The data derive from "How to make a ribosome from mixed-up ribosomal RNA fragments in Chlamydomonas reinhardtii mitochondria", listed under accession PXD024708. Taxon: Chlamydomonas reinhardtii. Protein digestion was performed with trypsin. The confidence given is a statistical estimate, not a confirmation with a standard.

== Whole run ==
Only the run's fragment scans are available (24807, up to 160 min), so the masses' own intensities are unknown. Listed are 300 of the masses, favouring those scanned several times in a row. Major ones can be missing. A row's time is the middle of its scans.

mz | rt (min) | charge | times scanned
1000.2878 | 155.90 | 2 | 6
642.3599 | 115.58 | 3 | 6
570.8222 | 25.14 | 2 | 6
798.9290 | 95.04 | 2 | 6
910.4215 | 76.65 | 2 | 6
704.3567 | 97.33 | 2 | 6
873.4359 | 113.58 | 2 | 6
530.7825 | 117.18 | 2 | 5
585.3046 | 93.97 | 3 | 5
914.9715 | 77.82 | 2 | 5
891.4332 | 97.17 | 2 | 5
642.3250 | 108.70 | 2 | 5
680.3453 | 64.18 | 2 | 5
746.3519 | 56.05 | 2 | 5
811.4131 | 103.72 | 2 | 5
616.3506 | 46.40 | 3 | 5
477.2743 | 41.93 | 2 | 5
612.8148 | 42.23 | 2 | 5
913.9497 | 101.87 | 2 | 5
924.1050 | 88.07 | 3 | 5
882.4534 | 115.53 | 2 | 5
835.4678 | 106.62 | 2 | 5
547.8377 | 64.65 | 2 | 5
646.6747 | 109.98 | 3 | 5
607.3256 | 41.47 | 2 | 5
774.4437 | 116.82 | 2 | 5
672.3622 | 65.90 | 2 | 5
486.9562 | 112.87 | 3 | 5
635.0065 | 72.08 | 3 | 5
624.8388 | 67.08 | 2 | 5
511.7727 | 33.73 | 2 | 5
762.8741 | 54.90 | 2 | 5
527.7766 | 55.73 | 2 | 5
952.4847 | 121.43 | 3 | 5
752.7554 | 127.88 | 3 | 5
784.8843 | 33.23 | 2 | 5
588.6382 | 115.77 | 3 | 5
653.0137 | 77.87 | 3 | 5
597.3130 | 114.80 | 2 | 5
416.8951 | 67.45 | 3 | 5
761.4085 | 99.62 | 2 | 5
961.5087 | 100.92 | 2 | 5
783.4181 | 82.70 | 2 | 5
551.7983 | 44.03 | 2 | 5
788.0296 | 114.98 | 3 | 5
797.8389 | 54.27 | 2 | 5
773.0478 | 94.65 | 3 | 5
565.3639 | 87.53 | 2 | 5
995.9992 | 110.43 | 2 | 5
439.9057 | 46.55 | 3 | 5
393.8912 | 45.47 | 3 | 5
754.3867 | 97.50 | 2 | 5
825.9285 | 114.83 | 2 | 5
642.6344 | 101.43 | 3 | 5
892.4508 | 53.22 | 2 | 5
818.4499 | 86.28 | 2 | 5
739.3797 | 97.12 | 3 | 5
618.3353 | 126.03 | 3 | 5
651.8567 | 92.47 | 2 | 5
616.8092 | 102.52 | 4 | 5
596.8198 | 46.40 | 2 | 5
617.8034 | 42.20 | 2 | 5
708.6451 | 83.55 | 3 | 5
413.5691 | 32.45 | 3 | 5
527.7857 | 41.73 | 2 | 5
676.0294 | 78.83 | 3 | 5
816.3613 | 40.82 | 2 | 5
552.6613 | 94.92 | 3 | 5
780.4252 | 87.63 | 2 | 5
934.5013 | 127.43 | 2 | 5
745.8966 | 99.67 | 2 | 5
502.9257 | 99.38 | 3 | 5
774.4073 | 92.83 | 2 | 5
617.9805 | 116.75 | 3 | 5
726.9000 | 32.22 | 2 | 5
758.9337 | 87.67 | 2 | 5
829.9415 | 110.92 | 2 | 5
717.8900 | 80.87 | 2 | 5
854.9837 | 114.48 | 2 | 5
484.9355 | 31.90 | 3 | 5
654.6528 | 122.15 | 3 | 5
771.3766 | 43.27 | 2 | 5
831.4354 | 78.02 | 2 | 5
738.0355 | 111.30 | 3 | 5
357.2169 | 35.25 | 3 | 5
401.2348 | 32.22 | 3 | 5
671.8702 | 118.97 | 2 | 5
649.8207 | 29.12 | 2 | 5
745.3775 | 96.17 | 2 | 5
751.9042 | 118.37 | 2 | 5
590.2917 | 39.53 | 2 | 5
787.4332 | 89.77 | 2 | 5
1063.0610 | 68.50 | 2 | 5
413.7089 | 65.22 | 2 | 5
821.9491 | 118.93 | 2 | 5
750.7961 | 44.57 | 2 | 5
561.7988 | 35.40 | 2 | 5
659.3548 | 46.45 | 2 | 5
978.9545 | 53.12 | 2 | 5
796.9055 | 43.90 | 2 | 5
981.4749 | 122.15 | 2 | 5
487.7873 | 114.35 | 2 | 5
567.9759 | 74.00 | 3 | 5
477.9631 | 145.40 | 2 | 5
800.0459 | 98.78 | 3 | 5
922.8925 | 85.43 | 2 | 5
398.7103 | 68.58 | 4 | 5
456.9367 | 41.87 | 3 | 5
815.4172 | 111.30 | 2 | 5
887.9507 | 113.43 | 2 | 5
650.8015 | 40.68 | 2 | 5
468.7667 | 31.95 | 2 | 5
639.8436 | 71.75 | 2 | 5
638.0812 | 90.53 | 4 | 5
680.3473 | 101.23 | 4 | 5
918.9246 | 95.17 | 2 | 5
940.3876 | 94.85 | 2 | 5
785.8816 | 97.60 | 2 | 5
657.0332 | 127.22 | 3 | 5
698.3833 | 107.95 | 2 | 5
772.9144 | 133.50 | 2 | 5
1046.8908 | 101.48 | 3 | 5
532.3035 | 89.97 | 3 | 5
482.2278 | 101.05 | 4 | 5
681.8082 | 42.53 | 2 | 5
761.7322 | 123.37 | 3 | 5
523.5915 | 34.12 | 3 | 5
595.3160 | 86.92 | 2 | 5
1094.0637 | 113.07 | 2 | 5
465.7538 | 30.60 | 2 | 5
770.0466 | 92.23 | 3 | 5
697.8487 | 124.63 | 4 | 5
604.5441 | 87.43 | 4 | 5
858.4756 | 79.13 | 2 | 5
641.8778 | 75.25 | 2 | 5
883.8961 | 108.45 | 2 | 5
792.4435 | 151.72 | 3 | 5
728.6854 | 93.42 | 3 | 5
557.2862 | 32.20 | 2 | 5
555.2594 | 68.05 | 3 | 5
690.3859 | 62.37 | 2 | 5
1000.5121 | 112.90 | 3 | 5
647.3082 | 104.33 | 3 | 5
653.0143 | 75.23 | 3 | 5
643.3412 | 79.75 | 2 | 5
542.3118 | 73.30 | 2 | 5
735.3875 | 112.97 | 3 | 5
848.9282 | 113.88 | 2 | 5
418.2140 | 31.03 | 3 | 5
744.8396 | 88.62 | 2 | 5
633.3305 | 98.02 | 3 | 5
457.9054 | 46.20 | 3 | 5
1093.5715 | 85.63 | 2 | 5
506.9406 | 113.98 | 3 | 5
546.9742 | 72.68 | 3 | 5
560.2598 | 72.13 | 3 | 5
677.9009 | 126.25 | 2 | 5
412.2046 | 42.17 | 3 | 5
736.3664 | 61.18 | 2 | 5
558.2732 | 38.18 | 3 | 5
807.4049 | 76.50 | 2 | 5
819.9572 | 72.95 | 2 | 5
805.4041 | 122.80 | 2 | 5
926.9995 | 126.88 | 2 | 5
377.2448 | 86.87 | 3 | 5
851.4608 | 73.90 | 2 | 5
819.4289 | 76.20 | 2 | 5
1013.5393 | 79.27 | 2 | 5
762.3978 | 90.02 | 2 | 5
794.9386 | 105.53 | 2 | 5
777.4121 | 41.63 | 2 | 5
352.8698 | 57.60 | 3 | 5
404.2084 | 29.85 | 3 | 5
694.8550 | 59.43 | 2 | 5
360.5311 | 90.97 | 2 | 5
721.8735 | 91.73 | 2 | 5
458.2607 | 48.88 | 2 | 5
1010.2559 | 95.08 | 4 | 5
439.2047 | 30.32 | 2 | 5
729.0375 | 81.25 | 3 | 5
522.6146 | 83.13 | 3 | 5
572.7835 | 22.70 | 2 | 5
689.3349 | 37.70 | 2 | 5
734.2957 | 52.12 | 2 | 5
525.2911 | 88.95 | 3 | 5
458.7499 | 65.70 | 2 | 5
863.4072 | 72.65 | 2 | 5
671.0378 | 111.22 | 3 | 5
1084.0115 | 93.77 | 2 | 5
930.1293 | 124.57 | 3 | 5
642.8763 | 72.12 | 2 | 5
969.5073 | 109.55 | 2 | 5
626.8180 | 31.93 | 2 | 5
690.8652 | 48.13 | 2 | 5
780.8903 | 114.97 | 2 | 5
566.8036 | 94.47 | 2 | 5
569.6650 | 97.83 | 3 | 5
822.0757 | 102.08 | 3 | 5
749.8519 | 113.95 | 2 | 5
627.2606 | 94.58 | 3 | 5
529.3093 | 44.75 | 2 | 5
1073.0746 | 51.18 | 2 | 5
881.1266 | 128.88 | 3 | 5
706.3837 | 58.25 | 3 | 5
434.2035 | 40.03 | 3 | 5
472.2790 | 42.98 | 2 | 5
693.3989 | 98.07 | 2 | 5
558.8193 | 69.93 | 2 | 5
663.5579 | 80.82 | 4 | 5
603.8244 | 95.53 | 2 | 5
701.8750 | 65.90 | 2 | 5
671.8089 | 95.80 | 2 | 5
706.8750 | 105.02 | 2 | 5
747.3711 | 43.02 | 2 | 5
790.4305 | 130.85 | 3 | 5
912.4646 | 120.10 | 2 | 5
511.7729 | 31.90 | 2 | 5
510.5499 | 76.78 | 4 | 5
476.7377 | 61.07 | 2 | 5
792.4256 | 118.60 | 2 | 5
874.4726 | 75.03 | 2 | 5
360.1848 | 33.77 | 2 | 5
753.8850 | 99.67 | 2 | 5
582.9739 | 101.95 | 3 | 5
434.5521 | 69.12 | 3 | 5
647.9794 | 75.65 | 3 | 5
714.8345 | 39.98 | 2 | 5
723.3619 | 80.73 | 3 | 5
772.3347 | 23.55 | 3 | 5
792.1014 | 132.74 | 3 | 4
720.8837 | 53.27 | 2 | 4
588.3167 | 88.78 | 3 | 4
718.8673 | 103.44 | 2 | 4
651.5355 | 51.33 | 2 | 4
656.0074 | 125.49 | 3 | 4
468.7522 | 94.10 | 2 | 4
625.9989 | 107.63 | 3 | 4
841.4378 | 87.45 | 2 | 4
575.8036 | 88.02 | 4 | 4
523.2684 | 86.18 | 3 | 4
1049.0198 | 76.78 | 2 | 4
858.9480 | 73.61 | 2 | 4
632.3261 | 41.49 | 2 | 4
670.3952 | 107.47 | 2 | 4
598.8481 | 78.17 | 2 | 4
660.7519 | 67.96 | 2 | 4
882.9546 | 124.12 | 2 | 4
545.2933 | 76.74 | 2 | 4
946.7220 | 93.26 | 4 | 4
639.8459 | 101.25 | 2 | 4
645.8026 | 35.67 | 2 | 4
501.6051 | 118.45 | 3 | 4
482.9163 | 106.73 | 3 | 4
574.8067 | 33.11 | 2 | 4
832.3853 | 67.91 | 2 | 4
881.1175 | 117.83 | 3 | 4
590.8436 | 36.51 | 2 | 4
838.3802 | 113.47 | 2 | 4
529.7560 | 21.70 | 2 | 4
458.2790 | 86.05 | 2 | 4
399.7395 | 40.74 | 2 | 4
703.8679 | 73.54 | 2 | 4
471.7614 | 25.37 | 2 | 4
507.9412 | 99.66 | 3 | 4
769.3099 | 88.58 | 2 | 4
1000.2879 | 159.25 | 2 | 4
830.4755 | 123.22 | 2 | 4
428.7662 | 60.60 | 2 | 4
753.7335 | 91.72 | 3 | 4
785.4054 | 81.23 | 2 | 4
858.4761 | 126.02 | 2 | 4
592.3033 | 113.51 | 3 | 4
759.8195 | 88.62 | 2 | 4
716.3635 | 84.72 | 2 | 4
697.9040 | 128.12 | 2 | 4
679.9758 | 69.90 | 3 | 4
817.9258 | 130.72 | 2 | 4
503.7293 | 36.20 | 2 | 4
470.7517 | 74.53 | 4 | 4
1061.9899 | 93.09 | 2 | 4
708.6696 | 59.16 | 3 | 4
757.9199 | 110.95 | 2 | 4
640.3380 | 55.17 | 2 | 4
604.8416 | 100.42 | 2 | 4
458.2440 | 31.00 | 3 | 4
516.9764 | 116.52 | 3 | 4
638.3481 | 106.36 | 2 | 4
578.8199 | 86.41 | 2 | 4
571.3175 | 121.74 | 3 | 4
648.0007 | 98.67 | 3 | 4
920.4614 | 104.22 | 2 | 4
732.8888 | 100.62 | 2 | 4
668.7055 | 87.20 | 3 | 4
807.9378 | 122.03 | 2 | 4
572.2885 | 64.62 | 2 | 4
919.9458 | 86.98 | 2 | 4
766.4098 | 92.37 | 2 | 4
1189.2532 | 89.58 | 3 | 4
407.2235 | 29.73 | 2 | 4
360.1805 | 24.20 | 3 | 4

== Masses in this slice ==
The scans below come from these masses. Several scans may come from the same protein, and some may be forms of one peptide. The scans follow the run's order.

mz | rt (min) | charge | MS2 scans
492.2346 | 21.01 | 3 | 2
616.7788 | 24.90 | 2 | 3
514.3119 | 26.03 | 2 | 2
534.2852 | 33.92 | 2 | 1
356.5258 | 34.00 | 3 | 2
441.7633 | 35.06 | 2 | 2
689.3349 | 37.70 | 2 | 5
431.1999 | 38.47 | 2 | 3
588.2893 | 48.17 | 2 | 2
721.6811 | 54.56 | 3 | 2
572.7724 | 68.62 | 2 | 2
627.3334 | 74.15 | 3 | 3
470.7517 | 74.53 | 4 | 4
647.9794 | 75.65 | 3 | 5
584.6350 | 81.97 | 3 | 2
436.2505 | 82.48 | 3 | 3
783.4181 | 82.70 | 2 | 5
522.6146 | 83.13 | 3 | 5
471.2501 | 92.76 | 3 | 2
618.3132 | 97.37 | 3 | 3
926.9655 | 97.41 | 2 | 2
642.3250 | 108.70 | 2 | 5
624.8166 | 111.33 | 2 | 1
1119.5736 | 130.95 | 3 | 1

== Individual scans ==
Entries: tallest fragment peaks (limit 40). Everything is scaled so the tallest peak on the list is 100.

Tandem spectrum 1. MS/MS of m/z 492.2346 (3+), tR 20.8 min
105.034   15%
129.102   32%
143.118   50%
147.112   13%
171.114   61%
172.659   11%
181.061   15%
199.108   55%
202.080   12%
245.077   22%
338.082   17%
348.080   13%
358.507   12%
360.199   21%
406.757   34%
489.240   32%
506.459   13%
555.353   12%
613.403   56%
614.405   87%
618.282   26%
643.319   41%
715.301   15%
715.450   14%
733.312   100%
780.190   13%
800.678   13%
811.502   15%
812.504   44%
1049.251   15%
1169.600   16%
Matched peaks:
360.20  y3
489.24  y4
618.28  y5
733.31  y6
643.32  b8
715.30  y6-H2O
202.08  SGG internal
Assignment: NKGAASGGVDEENAR
How sure: 90%
Protein: Uncharacterized protein (CHLRE_10g428350v5, A0A2K3D9N2)

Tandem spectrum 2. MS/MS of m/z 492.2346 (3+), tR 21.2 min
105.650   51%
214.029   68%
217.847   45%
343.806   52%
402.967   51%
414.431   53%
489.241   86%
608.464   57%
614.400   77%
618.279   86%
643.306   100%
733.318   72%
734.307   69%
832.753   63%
Same precursor as scan 1 and at about the same time. Shared peaks include scan 1's b8, y4, y5 and y6.
Matched peaks:
489.24  y4
618.28  y5
733.32  y6
643.31  b8
Assignment: NKGAASGGVDEENAR
How sure: 90%
Protein: Uncharacterized protein (CHLRE_10g428350v5, A0A2K3D9N2)

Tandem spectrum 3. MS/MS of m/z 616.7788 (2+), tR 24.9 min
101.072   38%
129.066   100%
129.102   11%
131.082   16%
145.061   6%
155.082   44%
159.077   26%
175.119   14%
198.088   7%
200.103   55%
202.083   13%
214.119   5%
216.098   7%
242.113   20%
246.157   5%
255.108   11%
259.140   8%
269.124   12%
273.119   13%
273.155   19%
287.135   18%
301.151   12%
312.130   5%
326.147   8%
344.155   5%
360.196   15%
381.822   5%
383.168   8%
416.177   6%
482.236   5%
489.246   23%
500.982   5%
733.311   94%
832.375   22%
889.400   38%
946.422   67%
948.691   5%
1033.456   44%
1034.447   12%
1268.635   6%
Against scan 1, this peptide measures about 242.14 Da lighter. The peaks in common include scan 1's y3, y4 and y6.
Matched peaks:
175.12  y1
246.16  y2
360.20  y3
489.25  y4
733.31  y6
832.38  y7
889.40  y8
946.42  y9
1033.46  y10
129.07  b2
200.10  b3
287.14  b4
344.16  b5
269.12  b4-H2O
326.15  b5-H2O
383.17  b6-H2O
482.24  b7-H2O
101.07  a2
259.14  a4
131.08  AS-CO internal
145.06  SG internal
159.08  AS internal
198.09  ASG-H2O internal
202.08  SGG internal
214.12  GGV internal
216.10  ASG internal
273.12  ASGG internal
301.15  SGGV internal
Assignment: GAASGGVDEENAR
How sure: 99%
Protein: Uncharacterized protein (CHLRE_10g428350v5, A0A2K3D9N2)

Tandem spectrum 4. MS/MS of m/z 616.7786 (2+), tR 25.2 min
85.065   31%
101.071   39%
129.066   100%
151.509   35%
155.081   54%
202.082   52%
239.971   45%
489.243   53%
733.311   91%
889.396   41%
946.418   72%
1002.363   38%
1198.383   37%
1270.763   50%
The same precursor as scan 3 and at about the same time. Shared peaks include scan 3's b2, y4, y6, y8 and y9.
Matched peaks:
489.24  y4
733.31  y6
889.40  y8
946.42  y9
129.07  b2
101.07  a2
202.08  SGG internal
Assignment: GAASGGVDEENAR
How sure: 90%
Protein: Uncharacterized protein (CHLRE_10g428350v5, A0A2K3D9N2)

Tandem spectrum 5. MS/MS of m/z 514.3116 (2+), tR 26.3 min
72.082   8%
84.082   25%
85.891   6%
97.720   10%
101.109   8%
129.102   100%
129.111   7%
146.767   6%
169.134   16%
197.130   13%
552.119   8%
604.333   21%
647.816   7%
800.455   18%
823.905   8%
Matched peaks:
604.33  y6
800.46  y8
129.10  y1-H2O
101.11  a1
72.08  imm V
84.08  imm K-NH3
Assignment: KVPVPSTTAK
How sure: 60%
Could also be: something else, 40%
Protein: NADH:ubiquinone oxidoreductase 13 kD-like subunit (CHLRE_03g178250v5, Q6UP30), if the peptide is right

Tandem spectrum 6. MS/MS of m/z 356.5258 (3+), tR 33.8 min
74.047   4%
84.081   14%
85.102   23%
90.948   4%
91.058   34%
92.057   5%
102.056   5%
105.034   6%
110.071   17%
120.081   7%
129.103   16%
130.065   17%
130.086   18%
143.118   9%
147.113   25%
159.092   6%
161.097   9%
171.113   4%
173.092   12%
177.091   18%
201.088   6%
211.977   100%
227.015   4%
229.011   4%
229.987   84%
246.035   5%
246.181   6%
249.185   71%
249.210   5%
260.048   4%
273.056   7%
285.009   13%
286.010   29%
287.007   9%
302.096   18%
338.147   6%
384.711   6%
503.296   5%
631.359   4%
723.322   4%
Matched peaks:
147.11  y1
246.18  y2
503.30  y4
631.36  y5
384.71  y6²⁺
171.11  b2
129.10  y1-H2O
130.09  y1-NH3
143.12  a2
84.08  imm K-NH3
102.06  imm E
110.07  imm H
159.09  imm W
Assignment: VAEHQAWVK
How sure: 99%
Protein: Uncharacterized protein (CHLRE_10g428350v5, A0A2K3D9N2)

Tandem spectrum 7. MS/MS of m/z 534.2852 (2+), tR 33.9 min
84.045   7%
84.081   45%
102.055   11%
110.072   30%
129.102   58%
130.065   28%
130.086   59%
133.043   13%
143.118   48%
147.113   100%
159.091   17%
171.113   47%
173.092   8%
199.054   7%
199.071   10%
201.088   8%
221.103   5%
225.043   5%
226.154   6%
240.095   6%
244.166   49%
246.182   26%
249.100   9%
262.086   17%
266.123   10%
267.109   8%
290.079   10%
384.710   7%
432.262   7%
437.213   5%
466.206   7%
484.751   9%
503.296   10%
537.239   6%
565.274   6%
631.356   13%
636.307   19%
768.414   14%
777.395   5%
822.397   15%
Same neutral mass as scan 6, in a different charge state and at about the same time. Recurring here: scan 6's b2, y1, y2, y4, y5 and y6²⁺.
Matched peaks:
147.11  y1
246.18  y2
432.26  y3
503.30  y4
631.36  y5
768.41  y6
384.71  y6²⁺
484.75  y8²⁺
171.11  b2
437.21  b4
565.27  b5
636.31  b6
822.40  b7
129.10  y1-H2O
130.09  y1-NH3
143.12  a2
173.09  AE-CO internal
201.09  AE internal
249.10  EH-H2O internal
266.12  HQ internal
267.11  EH internal
466.21  AEHQ internal
84.05  imm E-H2O
84.08  imm K-NH3
102.06  imm E
110.07  imm H
159.09  imm W
Assignment: VAEHQAWVK
How sure: 99%
Protein: Uncharacterized protein (CHLRE_10g428350v5, A0A2K3D9N2)

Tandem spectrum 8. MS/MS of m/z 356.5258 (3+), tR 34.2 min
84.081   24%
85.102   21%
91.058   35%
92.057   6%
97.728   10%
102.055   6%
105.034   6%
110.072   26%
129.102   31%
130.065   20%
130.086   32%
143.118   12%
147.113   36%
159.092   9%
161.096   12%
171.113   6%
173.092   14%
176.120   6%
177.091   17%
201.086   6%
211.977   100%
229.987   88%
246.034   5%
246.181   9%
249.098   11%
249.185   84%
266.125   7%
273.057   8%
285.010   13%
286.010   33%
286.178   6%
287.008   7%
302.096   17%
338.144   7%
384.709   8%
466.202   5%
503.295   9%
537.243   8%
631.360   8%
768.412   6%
Same precursor as scan 6 and at about the same time. Recurring here: that scan's b2, y1, y2, y4, y5 and y6²⁺.
Matched peaks:
147.11  y1
246.18  y2
503.30  y4
631.36  y5
768.41  y6
384.71  y6²⁺
171.11  b2
129.10  y1-H2O
130.09  y1-NH3
143.12  a2
338.14  AEH internal
466.20  AEHQ internal
84.08  imm K-NH3
102.06  imm E
110.07  imm H
159.09  imm W
Assignment: VAEHQAWVK
How sure: 99%
Protein: Uncharacterized protein (CHLRE_10g428350v5, A0A2K3D9N2)

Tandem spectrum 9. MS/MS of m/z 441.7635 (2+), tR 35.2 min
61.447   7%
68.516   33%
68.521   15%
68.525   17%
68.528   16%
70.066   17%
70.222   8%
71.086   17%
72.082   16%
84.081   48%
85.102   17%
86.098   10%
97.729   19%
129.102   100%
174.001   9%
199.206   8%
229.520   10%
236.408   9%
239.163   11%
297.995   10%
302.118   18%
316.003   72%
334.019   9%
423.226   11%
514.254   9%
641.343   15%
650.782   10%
Matched peaks:
641.34  y5
129.10  y1-H2O
70.07  imm P
84.08  imm K-NH3
86.10  imm L/I
Assignment: KLPPNWK
How sure: 55%
Could also be: something else, 45%
Protein: Small ribosomal subunit protein uS15 N-terminal domain-containing protein (CHLRE_07g331900v5, A8IGY1), if the peptide is right

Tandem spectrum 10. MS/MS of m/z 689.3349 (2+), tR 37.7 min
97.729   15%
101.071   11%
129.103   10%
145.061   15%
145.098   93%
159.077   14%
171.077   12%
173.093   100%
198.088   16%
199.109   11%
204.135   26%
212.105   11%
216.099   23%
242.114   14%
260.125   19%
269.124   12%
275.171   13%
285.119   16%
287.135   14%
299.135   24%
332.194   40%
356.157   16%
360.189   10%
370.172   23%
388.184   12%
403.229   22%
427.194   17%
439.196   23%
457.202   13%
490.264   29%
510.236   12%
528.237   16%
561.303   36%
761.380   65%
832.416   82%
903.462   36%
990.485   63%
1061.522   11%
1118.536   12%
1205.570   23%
Matched peaks:
204.14  y2
275.17  y3
332.19  y4
403.23  y5
490.26  y6
561.30  y7
761.38  y9
832.42  y10
903.46  y11
990.49  y12
1061.52  y13
1118.54  y14
1205.57  y15
173.09  b2
260.13  b3
388.18  b5
129.10  y1-H2O
242.11  b3-H2O
299.14  b4-H2O
370.17  b5-H2O
457.20  b6-H2O
528.24  b7-H2O
145.10  a2
360.19  a5
145.06  SG internal
159.08  AS internal
198.09  ASG-H2O internal
216.10  ASG internal
287.14  ASGA internal
Assignment: TASGASAAAEASAGAGK
How sure: 99%
Protein: Uncharacterized protein (CHLRE_10g428350v5, A0A2K3D9N2)

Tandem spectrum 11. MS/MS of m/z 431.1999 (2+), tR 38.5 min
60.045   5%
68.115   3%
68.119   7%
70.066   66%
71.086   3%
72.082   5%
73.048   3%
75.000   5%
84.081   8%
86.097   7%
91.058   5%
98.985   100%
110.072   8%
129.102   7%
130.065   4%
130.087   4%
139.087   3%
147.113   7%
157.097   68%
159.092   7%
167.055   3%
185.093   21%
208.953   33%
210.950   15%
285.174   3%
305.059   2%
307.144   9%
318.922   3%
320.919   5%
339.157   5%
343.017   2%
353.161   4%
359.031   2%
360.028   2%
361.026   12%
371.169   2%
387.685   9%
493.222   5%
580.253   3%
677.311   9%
Matched peaks:
147.11  y1
307.14  y2
493.22  y3
580.25  y4
677.31  y5
339.16  y5²⁺
387.69  y6²⁺
185.09  b2
129.10  y1-H2O
130.09  y1-NH3
60.05  a1
157.10  a2
353.16  PSW-H2O internal
371.17  PSW internal
70.07  imm P
84.08  imm K-NH3
159.09  imm W
Assignment: SPPSWC[Carbamidomethyl]K
How sure: 99%
Protein: Small ribosomal subunit protein uS15 N-terminal domain-containing protein (CHLRE_07g331900v5, A8IGY1)

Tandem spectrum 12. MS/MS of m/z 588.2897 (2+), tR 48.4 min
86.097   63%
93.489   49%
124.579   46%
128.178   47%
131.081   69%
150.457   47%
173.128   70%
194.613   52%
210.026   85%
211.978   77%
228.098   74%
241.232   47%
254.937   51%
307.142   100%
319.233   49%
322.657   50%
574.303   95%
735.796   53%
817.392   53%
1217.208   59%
Matched peaks:
307.14  y2
574.30  y5
817.39  y7
228.10  b3-H2O
131.08  a2
86.10  imm L/I
Assignment: GTSLENPAVC[Carbamidomethyl]K
How sure: 90%
Protein: NADH:ubiquinone oxidoreductase 13 kD-like subunit (CHLRE_03g178250v5, Q6UP30)

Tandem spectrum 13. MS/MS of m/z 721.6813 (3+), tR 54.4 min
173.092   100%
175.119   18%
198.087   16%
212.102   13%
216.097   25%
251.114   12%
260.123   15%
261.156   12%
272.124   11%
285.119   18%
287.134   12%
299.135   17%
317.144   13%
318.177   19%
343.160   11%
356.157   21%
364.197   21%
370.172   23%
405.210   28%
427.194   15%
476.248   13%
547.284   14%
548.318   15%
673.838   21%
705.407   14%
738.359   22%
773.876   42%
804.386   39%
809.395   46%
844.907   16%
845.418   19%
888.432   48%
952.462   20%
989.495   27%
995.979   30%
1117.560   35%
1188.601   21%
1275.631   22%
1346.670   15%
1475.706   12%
Against scan 10, this peptide measures about 785.37 Da heavier. Shared peaks include scan 10's b2 and b3. Shifted by that mass: that scan's y2 to 989.50 (y12 here), y4 to 1117.56 (y14 here), y5 to 1188.60 (y15 here), y6 to 1275.63 (y16 here), y7 to 1346.67 (y17 here).
Matched peaks:
261.16  y3
318.18  y4
405.21  y5
476.25  y6
547.28  y7
804.39  y10
989.50  y12
1117.56  y14
1188.60  y15
1275.63  y16
1346.67  y17
673.84  y17²⁺
1475.71  y18
738.36  y18²⁺
773.88  y19²⁺
809.40  y20²⁺
844.91  y21²⁺
888.43  y22²⁺
952.46  y24²⁺
995.98  y25²⁺
173.09  b2
260.12  b3
317.14  b4
299.14  b4-H2O
370.17  b5-H2O
198.09  ASG-H2O internal
216.10  ASG internal
272.12  AAE internal
287.13  ASGA internal
343.16  AAAE internal
Assignment: TASGASAAAEASAGAGKGAEAASGGGK
How sure: 99%
Protein: Uncharacterized protein (CHLRE_10g428350v5, A0A2K3D9N2)

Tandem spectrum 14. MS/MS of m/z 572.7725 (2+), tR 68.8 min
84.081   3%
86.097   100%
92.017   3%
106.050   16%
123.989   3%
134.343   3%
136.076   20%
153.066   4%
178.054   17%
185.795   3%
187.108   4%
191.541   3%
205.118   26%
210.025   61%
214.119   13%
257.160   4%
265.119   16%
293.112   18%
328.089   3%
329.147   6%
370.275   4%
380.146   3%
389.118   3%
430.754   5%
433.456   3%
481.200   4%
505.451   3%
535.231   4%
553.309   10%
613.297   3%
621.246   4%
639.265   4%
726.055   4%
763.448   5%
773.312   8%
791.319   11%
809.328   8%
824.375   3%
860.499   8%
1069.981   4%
Matched peaks:
106.05  y1
205.12  y2
293.11  b2
380.15  b3
639.27  b6
187.11  y2-H2O
809.33  b8-H2O
265.12  a2
86.10  imm L/I
136.08  imm Y
Assignment: YESSTASTLVS
How sure: 99%
Protein: Small ribosomal subunit protein uS15 N-terminal domain-containing protein (CHLRE_07g331900v5, A8IGY1)

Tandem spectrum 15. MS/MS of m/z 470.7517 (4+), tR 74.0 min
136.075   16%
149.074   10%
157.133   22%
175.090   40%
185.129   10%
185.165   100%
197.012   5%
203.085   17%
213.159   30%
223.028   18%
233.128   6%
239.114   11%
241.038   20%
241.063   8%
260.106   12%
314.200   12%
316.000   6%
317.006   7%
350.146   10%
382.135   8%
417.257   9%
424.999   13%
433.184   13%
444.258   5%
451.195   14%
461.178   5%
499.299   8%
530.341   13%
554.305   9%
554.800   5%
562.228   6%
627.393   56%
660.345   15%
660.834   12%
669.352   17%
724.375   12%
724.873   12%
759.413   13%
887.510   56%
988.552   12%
Matched peaks:
417.26  y3
530.34  y4
627.39  y5
314.20  y5²⁺
887.51  y7
444.26  y7²⁺
988.55  y8
669.35  y11²⁺
213.16  b2
554.31  y9-H2O²⁺
554.80  y9-NH3²⁺
660.35  y11-H2O²⁺
660.83  y11-NH3²⁺
724.38  y12-H2O²⁺
724.87  y12-NH3²⁺
185.17  a2
157.13  LA-CO internal
175.09  AM-CO internal
185.13  LA internal
203.09  AM internal
239.11  HT internal
260.11  MQ internal
350.15  PDH internal
451.20  PDHT internal
136.08  imm Y
Assignment: VLAMQPDHTPYPLNRK
How sure: 90%
Protein: Uncharacterized protein (CHLRE_10g428350v5, A0A2K3D9N2)

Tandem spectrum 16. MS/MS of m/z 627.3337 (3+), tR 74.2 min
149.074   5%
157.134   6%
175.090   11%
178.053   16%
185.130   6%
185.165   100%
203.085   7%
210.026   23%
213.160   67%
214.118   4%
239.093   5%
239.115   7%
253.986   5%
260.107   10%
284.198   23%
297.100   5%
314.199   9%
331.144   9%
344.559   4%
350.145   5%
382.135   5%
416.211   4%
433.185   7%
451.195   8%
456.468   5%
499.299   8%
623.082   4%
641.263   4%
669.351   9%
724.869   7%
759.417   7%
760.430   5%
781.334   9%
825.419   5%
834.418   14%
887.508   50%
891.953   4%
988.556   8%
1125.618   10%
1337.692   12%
The same neutral mass as scan 15, at another charge and at about the same time. Recurring here: scan 15's b2, y5²⁺, y7, y8 and y11²⁺.
Matched peaks:
314.20  y5²⁺
887.51  y7
988.56  y8
1125.62  y9
1337.69  y11
669.35  y11²⁺
834.42  y14²⁺
213.16  b2
284.20  b3
724.87  y12-NH3²⁺
825.42  y14-H2O²⁺
185.17  a2
157.13  LA-CO internal
175.09  AM-CO internal
185.13  LA internal
203.09  AM internal
239.12  HT internal
260.11  MQ internal
331.14  AMQ internal
350.15  PDH internal
451.20  PDHT internal
Assignment: VLAMQPDHTPYPLNRK
How sure: 90%
Protein: Uncharacterized protein (CHLRE_10g428350v5, A0A2K3D9N2)

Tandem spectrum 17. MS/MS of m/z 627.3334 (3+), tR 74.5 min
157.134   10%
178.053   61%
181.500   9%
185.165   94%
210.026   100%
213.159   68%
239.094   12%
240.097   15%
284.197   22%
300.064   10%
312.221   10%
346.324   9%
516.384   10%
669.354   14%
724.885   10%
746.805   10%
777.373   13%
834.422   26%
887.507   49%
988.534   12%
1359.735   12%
The same neutral mass as scan 15, at another charge and at about the same time. Shared peaks include that scan's b2, y7 and y11²⁺.
Matched peaks:
887.51  y7
669.35  y11²⁺
834.42  y14²⁺
213.16  b2
284.20  b3
185.17  a2
Assignment: VLAMQPDHTPYPLNRK
How sure: 90%
Protein: Uncharacterized protein (CHLRE_10g428350v5, A0A2K3D9N2)

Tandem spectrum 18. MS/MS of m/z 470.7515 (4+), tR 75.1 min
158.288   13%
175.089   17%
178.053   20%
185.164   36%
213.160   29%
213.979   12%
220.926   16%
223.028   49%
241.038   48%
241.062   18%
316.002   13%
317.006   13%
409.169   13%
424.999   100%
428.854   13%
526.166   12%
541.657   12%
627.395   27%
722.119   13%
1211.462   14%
Matched peaks:
627.40  y5
213.16  b2
185.16  a2
Assignment: VLAMQPDHTPYPLNRK
How sure: 60%
Could also be: something else, 40%
Protein: Uncharacterized protein (CHLRE_10g428350v5, A0A2K3D9N2), if the peptide is right

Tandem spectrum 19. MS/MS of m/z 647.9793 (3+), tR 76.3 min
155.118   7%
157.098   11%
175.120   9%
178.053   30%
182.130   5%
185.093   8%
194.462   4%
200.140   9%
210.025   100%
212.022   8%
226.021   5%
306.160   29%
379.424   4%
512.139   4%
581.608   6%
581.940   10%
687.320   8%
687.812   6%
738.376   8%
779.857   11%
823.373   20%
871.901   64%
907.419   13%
Matched peaks:
175.12  y1
306.16  y2
738.38  y5
687.32  y11²⁺
779.86  y13²⁺
823.37  y14²⁺
871.90  y15²⁺
907.42  y16²⁺
200.14  b2
182.13  b2-H2O
157.10  PS-CO internal
185.09  PS internal
Assignment: KAPSGQGTNTFDRFEMR
How sure: 99%
Protein: Small ribosomal subunit protein uS10 domain-containing protein (CHLRE_16g660150v5, A0A2K3CTK0)

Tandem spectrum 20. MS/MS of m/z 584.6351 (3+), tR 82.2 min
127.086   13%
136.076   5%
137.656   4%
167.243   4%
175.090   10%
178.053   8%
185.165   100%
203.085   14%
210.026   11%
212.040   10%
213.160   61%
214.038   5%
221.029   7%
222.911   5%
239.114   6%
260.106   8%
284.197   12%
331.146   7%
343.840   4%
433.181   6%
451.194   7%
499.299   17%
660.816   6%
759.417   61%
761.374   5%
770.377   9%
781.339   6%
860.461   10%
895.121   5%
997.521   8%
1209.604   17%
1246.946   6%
Relative to scan 15, the neutral mass is about 128.09 Da lighter. Recurring here: that scan's b2. Moved by the same mass: that scan's y5 to 499.30 (y4 here), y7 to 759.42 (y6 here), y8 to 860.46 (y7 here).
Matched peaks:
499.30  y4
759.42  y6
860.46  y7
997.52  y8
1209.60  y10
770.38  y13²⁺
213.16  b2
284.20  b3
660.82  y11-NH3²⁺
761.37  y13-H2O²⁺
185.17  a2
175.09  AM-CO internal
203.09  AM internal
239.11  HT internal
260.11  MQ internal
331.15  AMQ internal
451.19  PDHT internal
136.08  imm Y
Assignment: VLAMQPDHTPYPLNR
How sure: 99%
Protein: Uncharacterized protein (CHLRE_10g428350v5, A0A2K3D9N2)

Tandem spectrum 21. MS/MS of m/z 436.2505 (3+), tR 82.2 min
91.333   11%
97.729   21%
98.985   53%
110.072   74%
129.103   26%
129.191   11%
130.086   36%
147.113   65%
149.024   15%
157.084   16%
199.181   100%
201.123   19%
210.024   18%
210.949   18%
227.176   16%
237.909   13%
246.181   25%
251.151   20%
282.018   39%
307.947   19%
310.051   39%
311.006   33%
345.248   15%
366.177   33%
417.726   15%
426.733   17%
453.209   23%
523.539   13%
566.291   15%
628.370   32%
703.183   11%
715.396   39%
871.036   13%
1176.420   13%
Matched peaks:
147.11  y1
246.18  y2
345.25  y3
628.37  y6
715.40  y7
426.73  y8²⁺
227.18  b2
129.10  y1-H2O
130.09  y1-NH3
417.73  y8-H2O²⁺
199.18  a2
251.15  LH internal
366.18  DLH internal
453.21  DLHS internal
110.07  imm H
Assignment: LIDLHSPADVVK
How sure: 99%
Protein: Small ribosomal subunit protein uS10 domain-containing protein (CHLRE_16g660150v5, A0A2K3CTK0)

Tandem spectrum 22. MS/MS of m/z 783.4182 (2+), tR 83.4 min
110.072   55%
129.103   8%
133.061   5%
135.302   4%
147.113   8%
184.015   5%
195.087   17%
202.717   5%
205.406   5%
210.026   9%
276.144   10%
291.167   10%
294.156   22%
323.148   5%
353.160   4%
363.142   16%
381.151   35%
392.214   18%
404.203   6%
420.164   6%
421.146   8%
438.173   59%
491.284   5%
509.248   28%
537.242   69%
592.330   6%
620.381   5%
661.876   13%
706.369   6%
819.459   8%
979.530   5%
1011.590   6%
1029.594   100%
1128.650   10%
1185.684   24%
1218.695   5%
Matched peaks:
147.11  y1
291.17  y3
392.21  y4
491.28  y5
592.33  y6
706.37  y7
819.46  y8
1029.59  y10
1185.68  y12
661.88  y13²⁺
381.15  b3
438.17  b4
537.24  b5
129.10  y1-H2O
1011.59  y10-H2O
363.14  b3-H2O
420.16  b4-H2O
421.15  b4-NH3
353.16  a3
509.25  a5
195.09  HG internal
294.16  HGV internal
323.15  QHG internal
110.07  imm H
Assignment: DQHGVPLINTVTGSK
How sure: 99%
Protein: Small ribosomal subunit protein uS15 N-terminal domain-containing protein (CHLRE_07g331900v5, A8IGY1)

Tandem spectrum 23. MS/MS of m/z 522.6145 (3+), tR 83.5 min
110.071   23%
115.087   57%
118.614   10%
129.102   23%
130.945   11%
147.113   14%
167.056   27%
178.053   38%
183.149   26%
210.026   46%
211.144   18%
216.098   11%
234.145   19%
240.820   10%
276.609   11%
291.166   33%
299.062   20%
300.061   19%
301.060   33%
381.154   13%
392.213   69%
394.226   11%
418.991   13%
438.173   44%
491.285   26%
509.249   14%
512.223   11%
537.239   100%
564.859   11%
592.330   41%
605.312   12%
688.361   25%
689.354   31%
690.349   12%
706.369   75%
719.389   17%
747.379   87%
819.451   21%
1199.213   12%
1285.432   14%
The same neutral mass as scan 22, in a different charge state and at about the same time. The peaks in common include scan 22's b5, y1, y3, y4, y5, y6, y7 and y8.
Matched peaks:
147.11  y1
234.15  y2
291.17  y3
392.21  y4
491.29  y5
592.33  y6
706.37  y7
819.45  y8
381.15  b3
438.17  b4
537.24  b5
747.38  b7
129.10  y1-H2O
688.36  y7-H2O
689.35  y7-NH3
216.10  a2
509.25  a5
183.15  PL-CO internal
211.14  PL internal
110.07  imm H
Assignment: DQHGVPLINTVTGSK
How sure: 99%
Protein: Small ribosomal subunit protein uS15 N-terminal domain-containing protein (CHLRE_07g331900v5, A8IGY1)

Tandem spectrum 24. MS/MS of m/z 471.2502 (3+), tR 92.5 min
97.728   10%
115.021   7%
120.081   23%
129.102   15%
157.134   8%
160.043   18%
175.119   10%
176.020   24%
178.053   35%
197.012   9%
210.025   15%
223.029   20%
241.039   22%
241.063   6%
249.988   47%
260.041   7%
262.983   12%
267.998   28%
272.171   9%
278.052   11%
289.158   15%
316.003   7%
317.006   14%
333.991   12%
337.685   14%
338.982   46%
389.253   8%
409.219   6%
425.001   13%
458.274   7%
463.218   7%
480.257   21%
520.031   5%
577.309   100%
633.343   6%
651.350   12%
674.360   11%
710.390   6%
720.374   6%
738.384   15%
Matched peaks:
175.12  y1
409.22  y3
480.26  y4
577.31  y5
289.16  y5²⁺
674.36  y6
337.69  y6²⁺
389.25  b3
651.35  b5
738.38  b6
633.34  b5-H2O
720.37  b6-H2O
710.39  a6
463.22  LFDS internal
120.08  imm F
Assignment: KFLFDSPPAAYR
How sure: 99%
Protein: Uncharacterized protein (CHLRE_10g428350v5, A0A2K3D9N2)

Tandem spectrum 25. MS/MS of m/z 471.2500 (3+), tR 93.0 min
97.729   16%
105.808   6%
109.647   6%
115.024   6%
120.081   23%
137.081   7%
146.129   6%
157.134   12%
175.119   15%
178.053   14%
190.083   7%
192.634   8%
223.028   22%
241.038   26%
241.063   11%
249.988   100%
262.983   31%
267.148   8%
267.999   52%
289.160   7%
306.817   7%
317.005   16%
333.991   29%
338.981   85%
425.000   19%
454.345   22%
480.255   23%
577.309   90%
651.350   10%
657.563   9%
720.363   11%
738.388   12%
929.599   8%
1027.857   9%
Same precursor as scan 24 and at about the same time. Recurring here: scan 24's b5, b6, y1, y4, y5 and y5²⁺.
Matched peaks:
175.12  y1
480.26  y4
577.31  y5
289.16  y5²⁺
651.35  b5
738.39  b6
720.36  b6-H2O
120.08  imm F
Assignment: KFLFDSPPAAYR
How sure: 90%
Protein: Uncharacterized protein (CHLRE_10g428350v5, A0A2K3D9N2)

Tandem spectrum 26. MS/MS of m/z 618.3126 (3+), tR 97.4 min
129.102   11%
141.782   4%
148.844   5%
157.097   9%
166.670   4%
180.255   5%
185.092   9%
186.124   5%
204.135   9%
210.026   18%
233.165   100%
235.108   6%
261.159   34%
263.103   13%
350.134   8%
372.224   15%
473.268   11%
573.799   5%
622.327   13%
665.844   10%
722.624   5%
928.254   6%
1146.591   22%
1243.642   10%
Matched peaks:
204.14  y2
372.22  y4
473.27  y5
1146.59  y11
573.80  y11²⁺
1243.64  y12
622.33  y12²⁺
665.84  y13²⁺
261.16  b2
129.10  y1-H2O
186.12  y2-H2O
233.17  a2
157.10  SP-CO internal
185.09  SP internal
235.11  AY internal
263.10  FD internal
350.13  FDS internal
Assignment: FLFDSPPAAYRDTPAGK
How sure: 90%
Protein: Uncharacterized protein (CHLRE_10g428350v5, A0A2K3D9N2)

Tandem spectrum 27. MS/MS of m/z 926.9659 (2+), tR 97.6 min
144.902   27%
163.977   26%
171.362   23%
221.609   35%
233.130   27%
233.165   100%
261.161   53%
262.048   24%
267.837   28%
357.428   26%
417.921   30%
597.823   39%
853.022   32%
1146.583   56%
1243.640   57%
The same neutral mass as scan 26, in a different charge state and at about the same time. Recurring here: that scan's b2, y11 and y12.
Matched peaks:
1146.58  y11
1243.64  y12
261.16  b2
233.17  a2
Assignment: FLFDSPPAAYRDTPAGK
How sure: 60%
Could also be: something else, 40%
Protein: Uncharacterized protein (CHLRE_10g428350v5, A0A2K3D9N2), if the peptide is right

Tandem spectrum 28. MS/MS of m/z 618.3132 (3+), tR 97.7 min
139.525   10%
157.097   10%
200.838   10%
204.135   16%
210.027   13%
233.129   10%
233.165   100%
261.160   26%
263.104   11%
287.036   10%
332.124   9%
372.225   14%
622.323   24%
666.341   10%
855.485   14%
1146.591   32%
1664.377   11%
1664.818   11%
The same precursor as scan 26 and at about the same time. Shared peaks include that scan's b2, y2, y4, y11 and y12²⁺.
Matched peaks:
204.14  y2
372.23  y4
1146.59  y11
622.32  y12²⁺
261.16  b2
233.17  a2
263.10  FD internal
Assignment: FLFDSPPAAYRDTPAGK
How sure: 90%
Protein: Uncharacterized protein (CHLRE_10g428350v5, A0A2K3D9N2)

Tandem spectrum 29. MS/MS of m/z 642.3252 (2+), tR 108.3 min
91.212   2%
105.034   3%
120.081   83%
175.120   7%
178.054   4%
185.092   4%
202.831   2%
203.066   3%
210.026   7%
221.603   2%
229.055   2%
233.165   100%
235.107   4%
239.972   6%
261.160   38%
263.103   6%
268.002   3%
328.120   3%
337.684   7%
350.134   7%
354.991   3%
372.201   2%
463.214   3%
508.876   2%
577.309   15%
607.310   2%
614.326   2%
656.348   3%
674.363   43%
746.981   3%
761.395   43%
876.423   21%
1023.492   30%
Compared with scan 24, the neutral mass is about 128.09 Da lighter. Recurring here: scan 24's y1, y5, y6 and y6²⁺. Moved by the same mass: that scan's b3 to 261.16 (b2 here).
Matched peaks:
175.12  y1
577.31  y5
674.36  y6
337.68  y6²⁺
761.40  y7
876.42  y8
1023.49  y9
261.16  b2
233.17  a2
185.09  SP internal
203.07  DS internal
235.11  AY internal
263.10  FD internal
350.13  FDS internal
120.08  imm F
Assignment: FLFDSPPAAYR
How sure: 99%
Protein: Uncharacterized protein (CHLRE_10g428350v5, A0A2K3D9N2)

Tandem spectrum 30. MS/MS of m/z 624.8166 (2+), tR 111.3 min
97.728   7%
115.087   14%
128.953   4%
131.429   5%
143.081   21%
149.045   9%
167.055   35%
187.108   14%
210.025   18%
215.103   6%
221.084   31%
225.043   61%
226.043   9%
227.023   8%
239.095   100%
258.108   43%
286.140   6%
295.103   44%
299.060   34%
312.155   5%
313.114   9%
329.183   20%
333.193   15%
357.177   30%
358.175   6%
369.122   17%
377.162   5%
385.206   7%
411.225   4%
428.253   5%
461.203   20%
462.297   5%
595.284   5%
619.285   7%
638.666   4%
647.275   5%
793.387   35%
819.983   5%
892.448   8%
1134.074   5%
Matched peaks:
333.19  y2
595.28  y4
793.39  y6
892.45  y7
143.08  b2
258.11  b3
357.18  b4
115.09  a2
329.18  a4
286.14  ADV internal
385.21  ADVV internal
411.23  DVVP internal
461.20  PTFD internal
Assignment: AADVVPTFDWK
How sure: 99%
Protein: NADH:ubiquinone oxidoreductase 13 kD-like subunit (CHLRE_03g178250v5, Q6UP30)

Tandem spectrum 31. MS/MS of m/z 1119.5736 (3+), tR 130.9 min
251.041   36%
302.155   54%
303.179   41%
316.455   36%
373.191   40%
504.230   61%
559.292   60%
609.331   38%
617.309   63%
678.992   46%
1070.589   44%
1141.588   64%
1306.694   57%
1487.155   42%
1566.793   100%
Matched peaks:
303.18  y2
559.29  y4
1070.59  y9
1141.59  y10
1566.79  y14
1306.69  y25²⁺
302.16  b3
373.19  b4
504.23  b5
617.31  b6
Assignment: AMVAMLQPPAPAEATPLTPAEQAAAQQLQQQR
How sure: 90%
Protein: Uncharacterized protein (CHLRE_10g428350v5, A0A2K3D9N2)

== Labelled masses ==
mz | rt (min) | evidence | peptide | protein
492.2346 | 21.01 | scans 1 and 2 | NKGAASGGVDEENAR | Uncharacterized protein (A0A2K3D9N2)
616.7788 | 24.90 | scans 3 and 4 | GAASGGVDEENAR | Uncharacterized protein (A0A2K3D9N2)
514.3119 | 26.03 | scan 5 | KVPVPSTTAK (uncertain) | NADH:ubiquinone oxidoreductase 13 kD-like subunit (Q6UP30), if the peptide is right
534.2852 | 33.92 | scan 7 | VAEHQAWVK | Uncharacterized protein (A0A2K3D9N2)
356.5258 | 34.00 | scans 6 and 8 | VAEHQAWVK | Uncharacterized protein (A0A2K3D9N2)
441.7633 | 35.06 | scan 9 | KLPPNWK (uncertain) | Small ribosomal subunit protein uS15 N-terminal domain-containing protein (A8IGY1), if the peptide is right
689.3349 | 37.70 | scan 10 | TASGASAAAEASAGAGK | Uncharacterized protein (A0A2K3D9N2)
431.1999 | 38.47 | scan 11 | SPPSWC[Carbamidomethyl]K | Small ribosomal subunit protein uS15 N-terminal domain-containing protein (A8IGY1)
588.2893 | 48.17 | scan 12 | GTSLENPAVC[Carbamidomethyl]K | NADH:ubiquinone oxidoreductase 13 kD-like subunit (Q6UP30)
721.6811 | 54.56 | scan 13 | TASGASAAAEASAGAGKGAEAASGGGK | Uncharacterized protein (A0A2K3D9N2)
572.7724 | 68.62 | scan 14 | YESSTASTLVS | Small ribosomal subunit protein uS15 N-terminal domain-containing protein (A8IGY1)
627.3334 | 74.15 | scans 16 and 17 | VLAMQPDHTPYPLNRK | Uncharacterized protein (A0A2K3D9N2)
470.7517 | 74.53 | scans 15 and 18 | VLAMQPDHTPYPLNRK | Uncharacterized protein (A0A2K3D9N2)
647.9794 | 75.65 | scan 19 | KAPSGQGTNTFDRFEMR | Small ribosomal subunit protein uS10 domain-containing protein (A0A2K3CTK0)
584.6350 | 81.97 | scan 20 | VLAMQPDHTPYPLNR | Uncharacterized protein (A0A2K3D9N2)
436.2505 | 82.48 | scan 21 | LIDLHSPADVVK | Small ribosomal subunit protein uS10 domain-containing protein (A0A2K3CTK0)
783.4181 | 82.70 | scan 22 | DQHGVPLINTVTGSK | Small ribosomal subunit protein uS15 N-terminal domain-containing protein (A8IGY1)
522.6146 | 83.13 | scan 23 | DQHGVPLINTVTGSK | Small ribosomal subunit protein uS15 N-terminal domain-containing protein (A8IGY1)
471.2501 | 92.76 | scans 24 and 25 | KFLFDSPPAAYR | Uncharacterized protein (A0A2K3D9N2)
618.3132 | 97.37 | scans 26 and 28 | FLFDSPPAAYRDTPAGK | Uncharacterized protein (A0A2K3D9N2)
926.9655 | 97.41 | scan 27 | FLFDSPPAAYRDTPAGK (uncertain) | Uncharacterized protein (A0A2K3D9N2), if the peptide is right
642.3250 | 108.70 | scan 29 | FLFDSPPAAYR | Uncharacterized protein (A0A2K3D9N2)
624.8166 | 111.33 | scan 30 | AADVVPTFDWK | NADH:ubiquinone oxidoreductase 13 kD-like subunit (Q6UP30)
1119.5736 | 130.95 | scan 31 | AMVAMLQPPAPAEATPLTPAEQAAAQQLQQQR | Uncharacterized protein (A0A2K3D9N2)

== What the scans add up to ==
- Scans 1, 2, 3, 4, 6, 7, 8, 10, 13, 15, 16, 17, 20, 24, 25, 26, 28, 29 and 31: 11 peptides of Uncharacterized protein (CHLRE_10g428350v5, A0A2K3D9N2). These scans cover residues 18-32, 35-75 and 97-156 of its 172 residues. Scans 18 and 27 may belong here too.
- Scans 11, 14, 22 and 23: 3 peptides of Small ribosomal subunit protein uS15 N-terminal domain-containing protein (CHLRE_07g331900v5, A8IGY1). These scans cover residues 21-27, 56-70 and 141-151 of its 151 residues. Scan 9 may belong here too.
- Scans 12 and 30: 2 peptides of NADH:ubiquinone oxidoreductase 13 kD-like subunit (CHLRE_03g178250v5, Q6UP30). These scans cover residues 26-36 and 126-136 of its 154 residues. Scan 5 may belong here too.
- Scans 19 and 21: 2 peptides of Small ribosomal subunit protein uS10 domain-containing protein (CHLRE_16g660150v5, A0A2K3CTK0). These scans cover residues 69-85 and 90-101 of its 121 residues.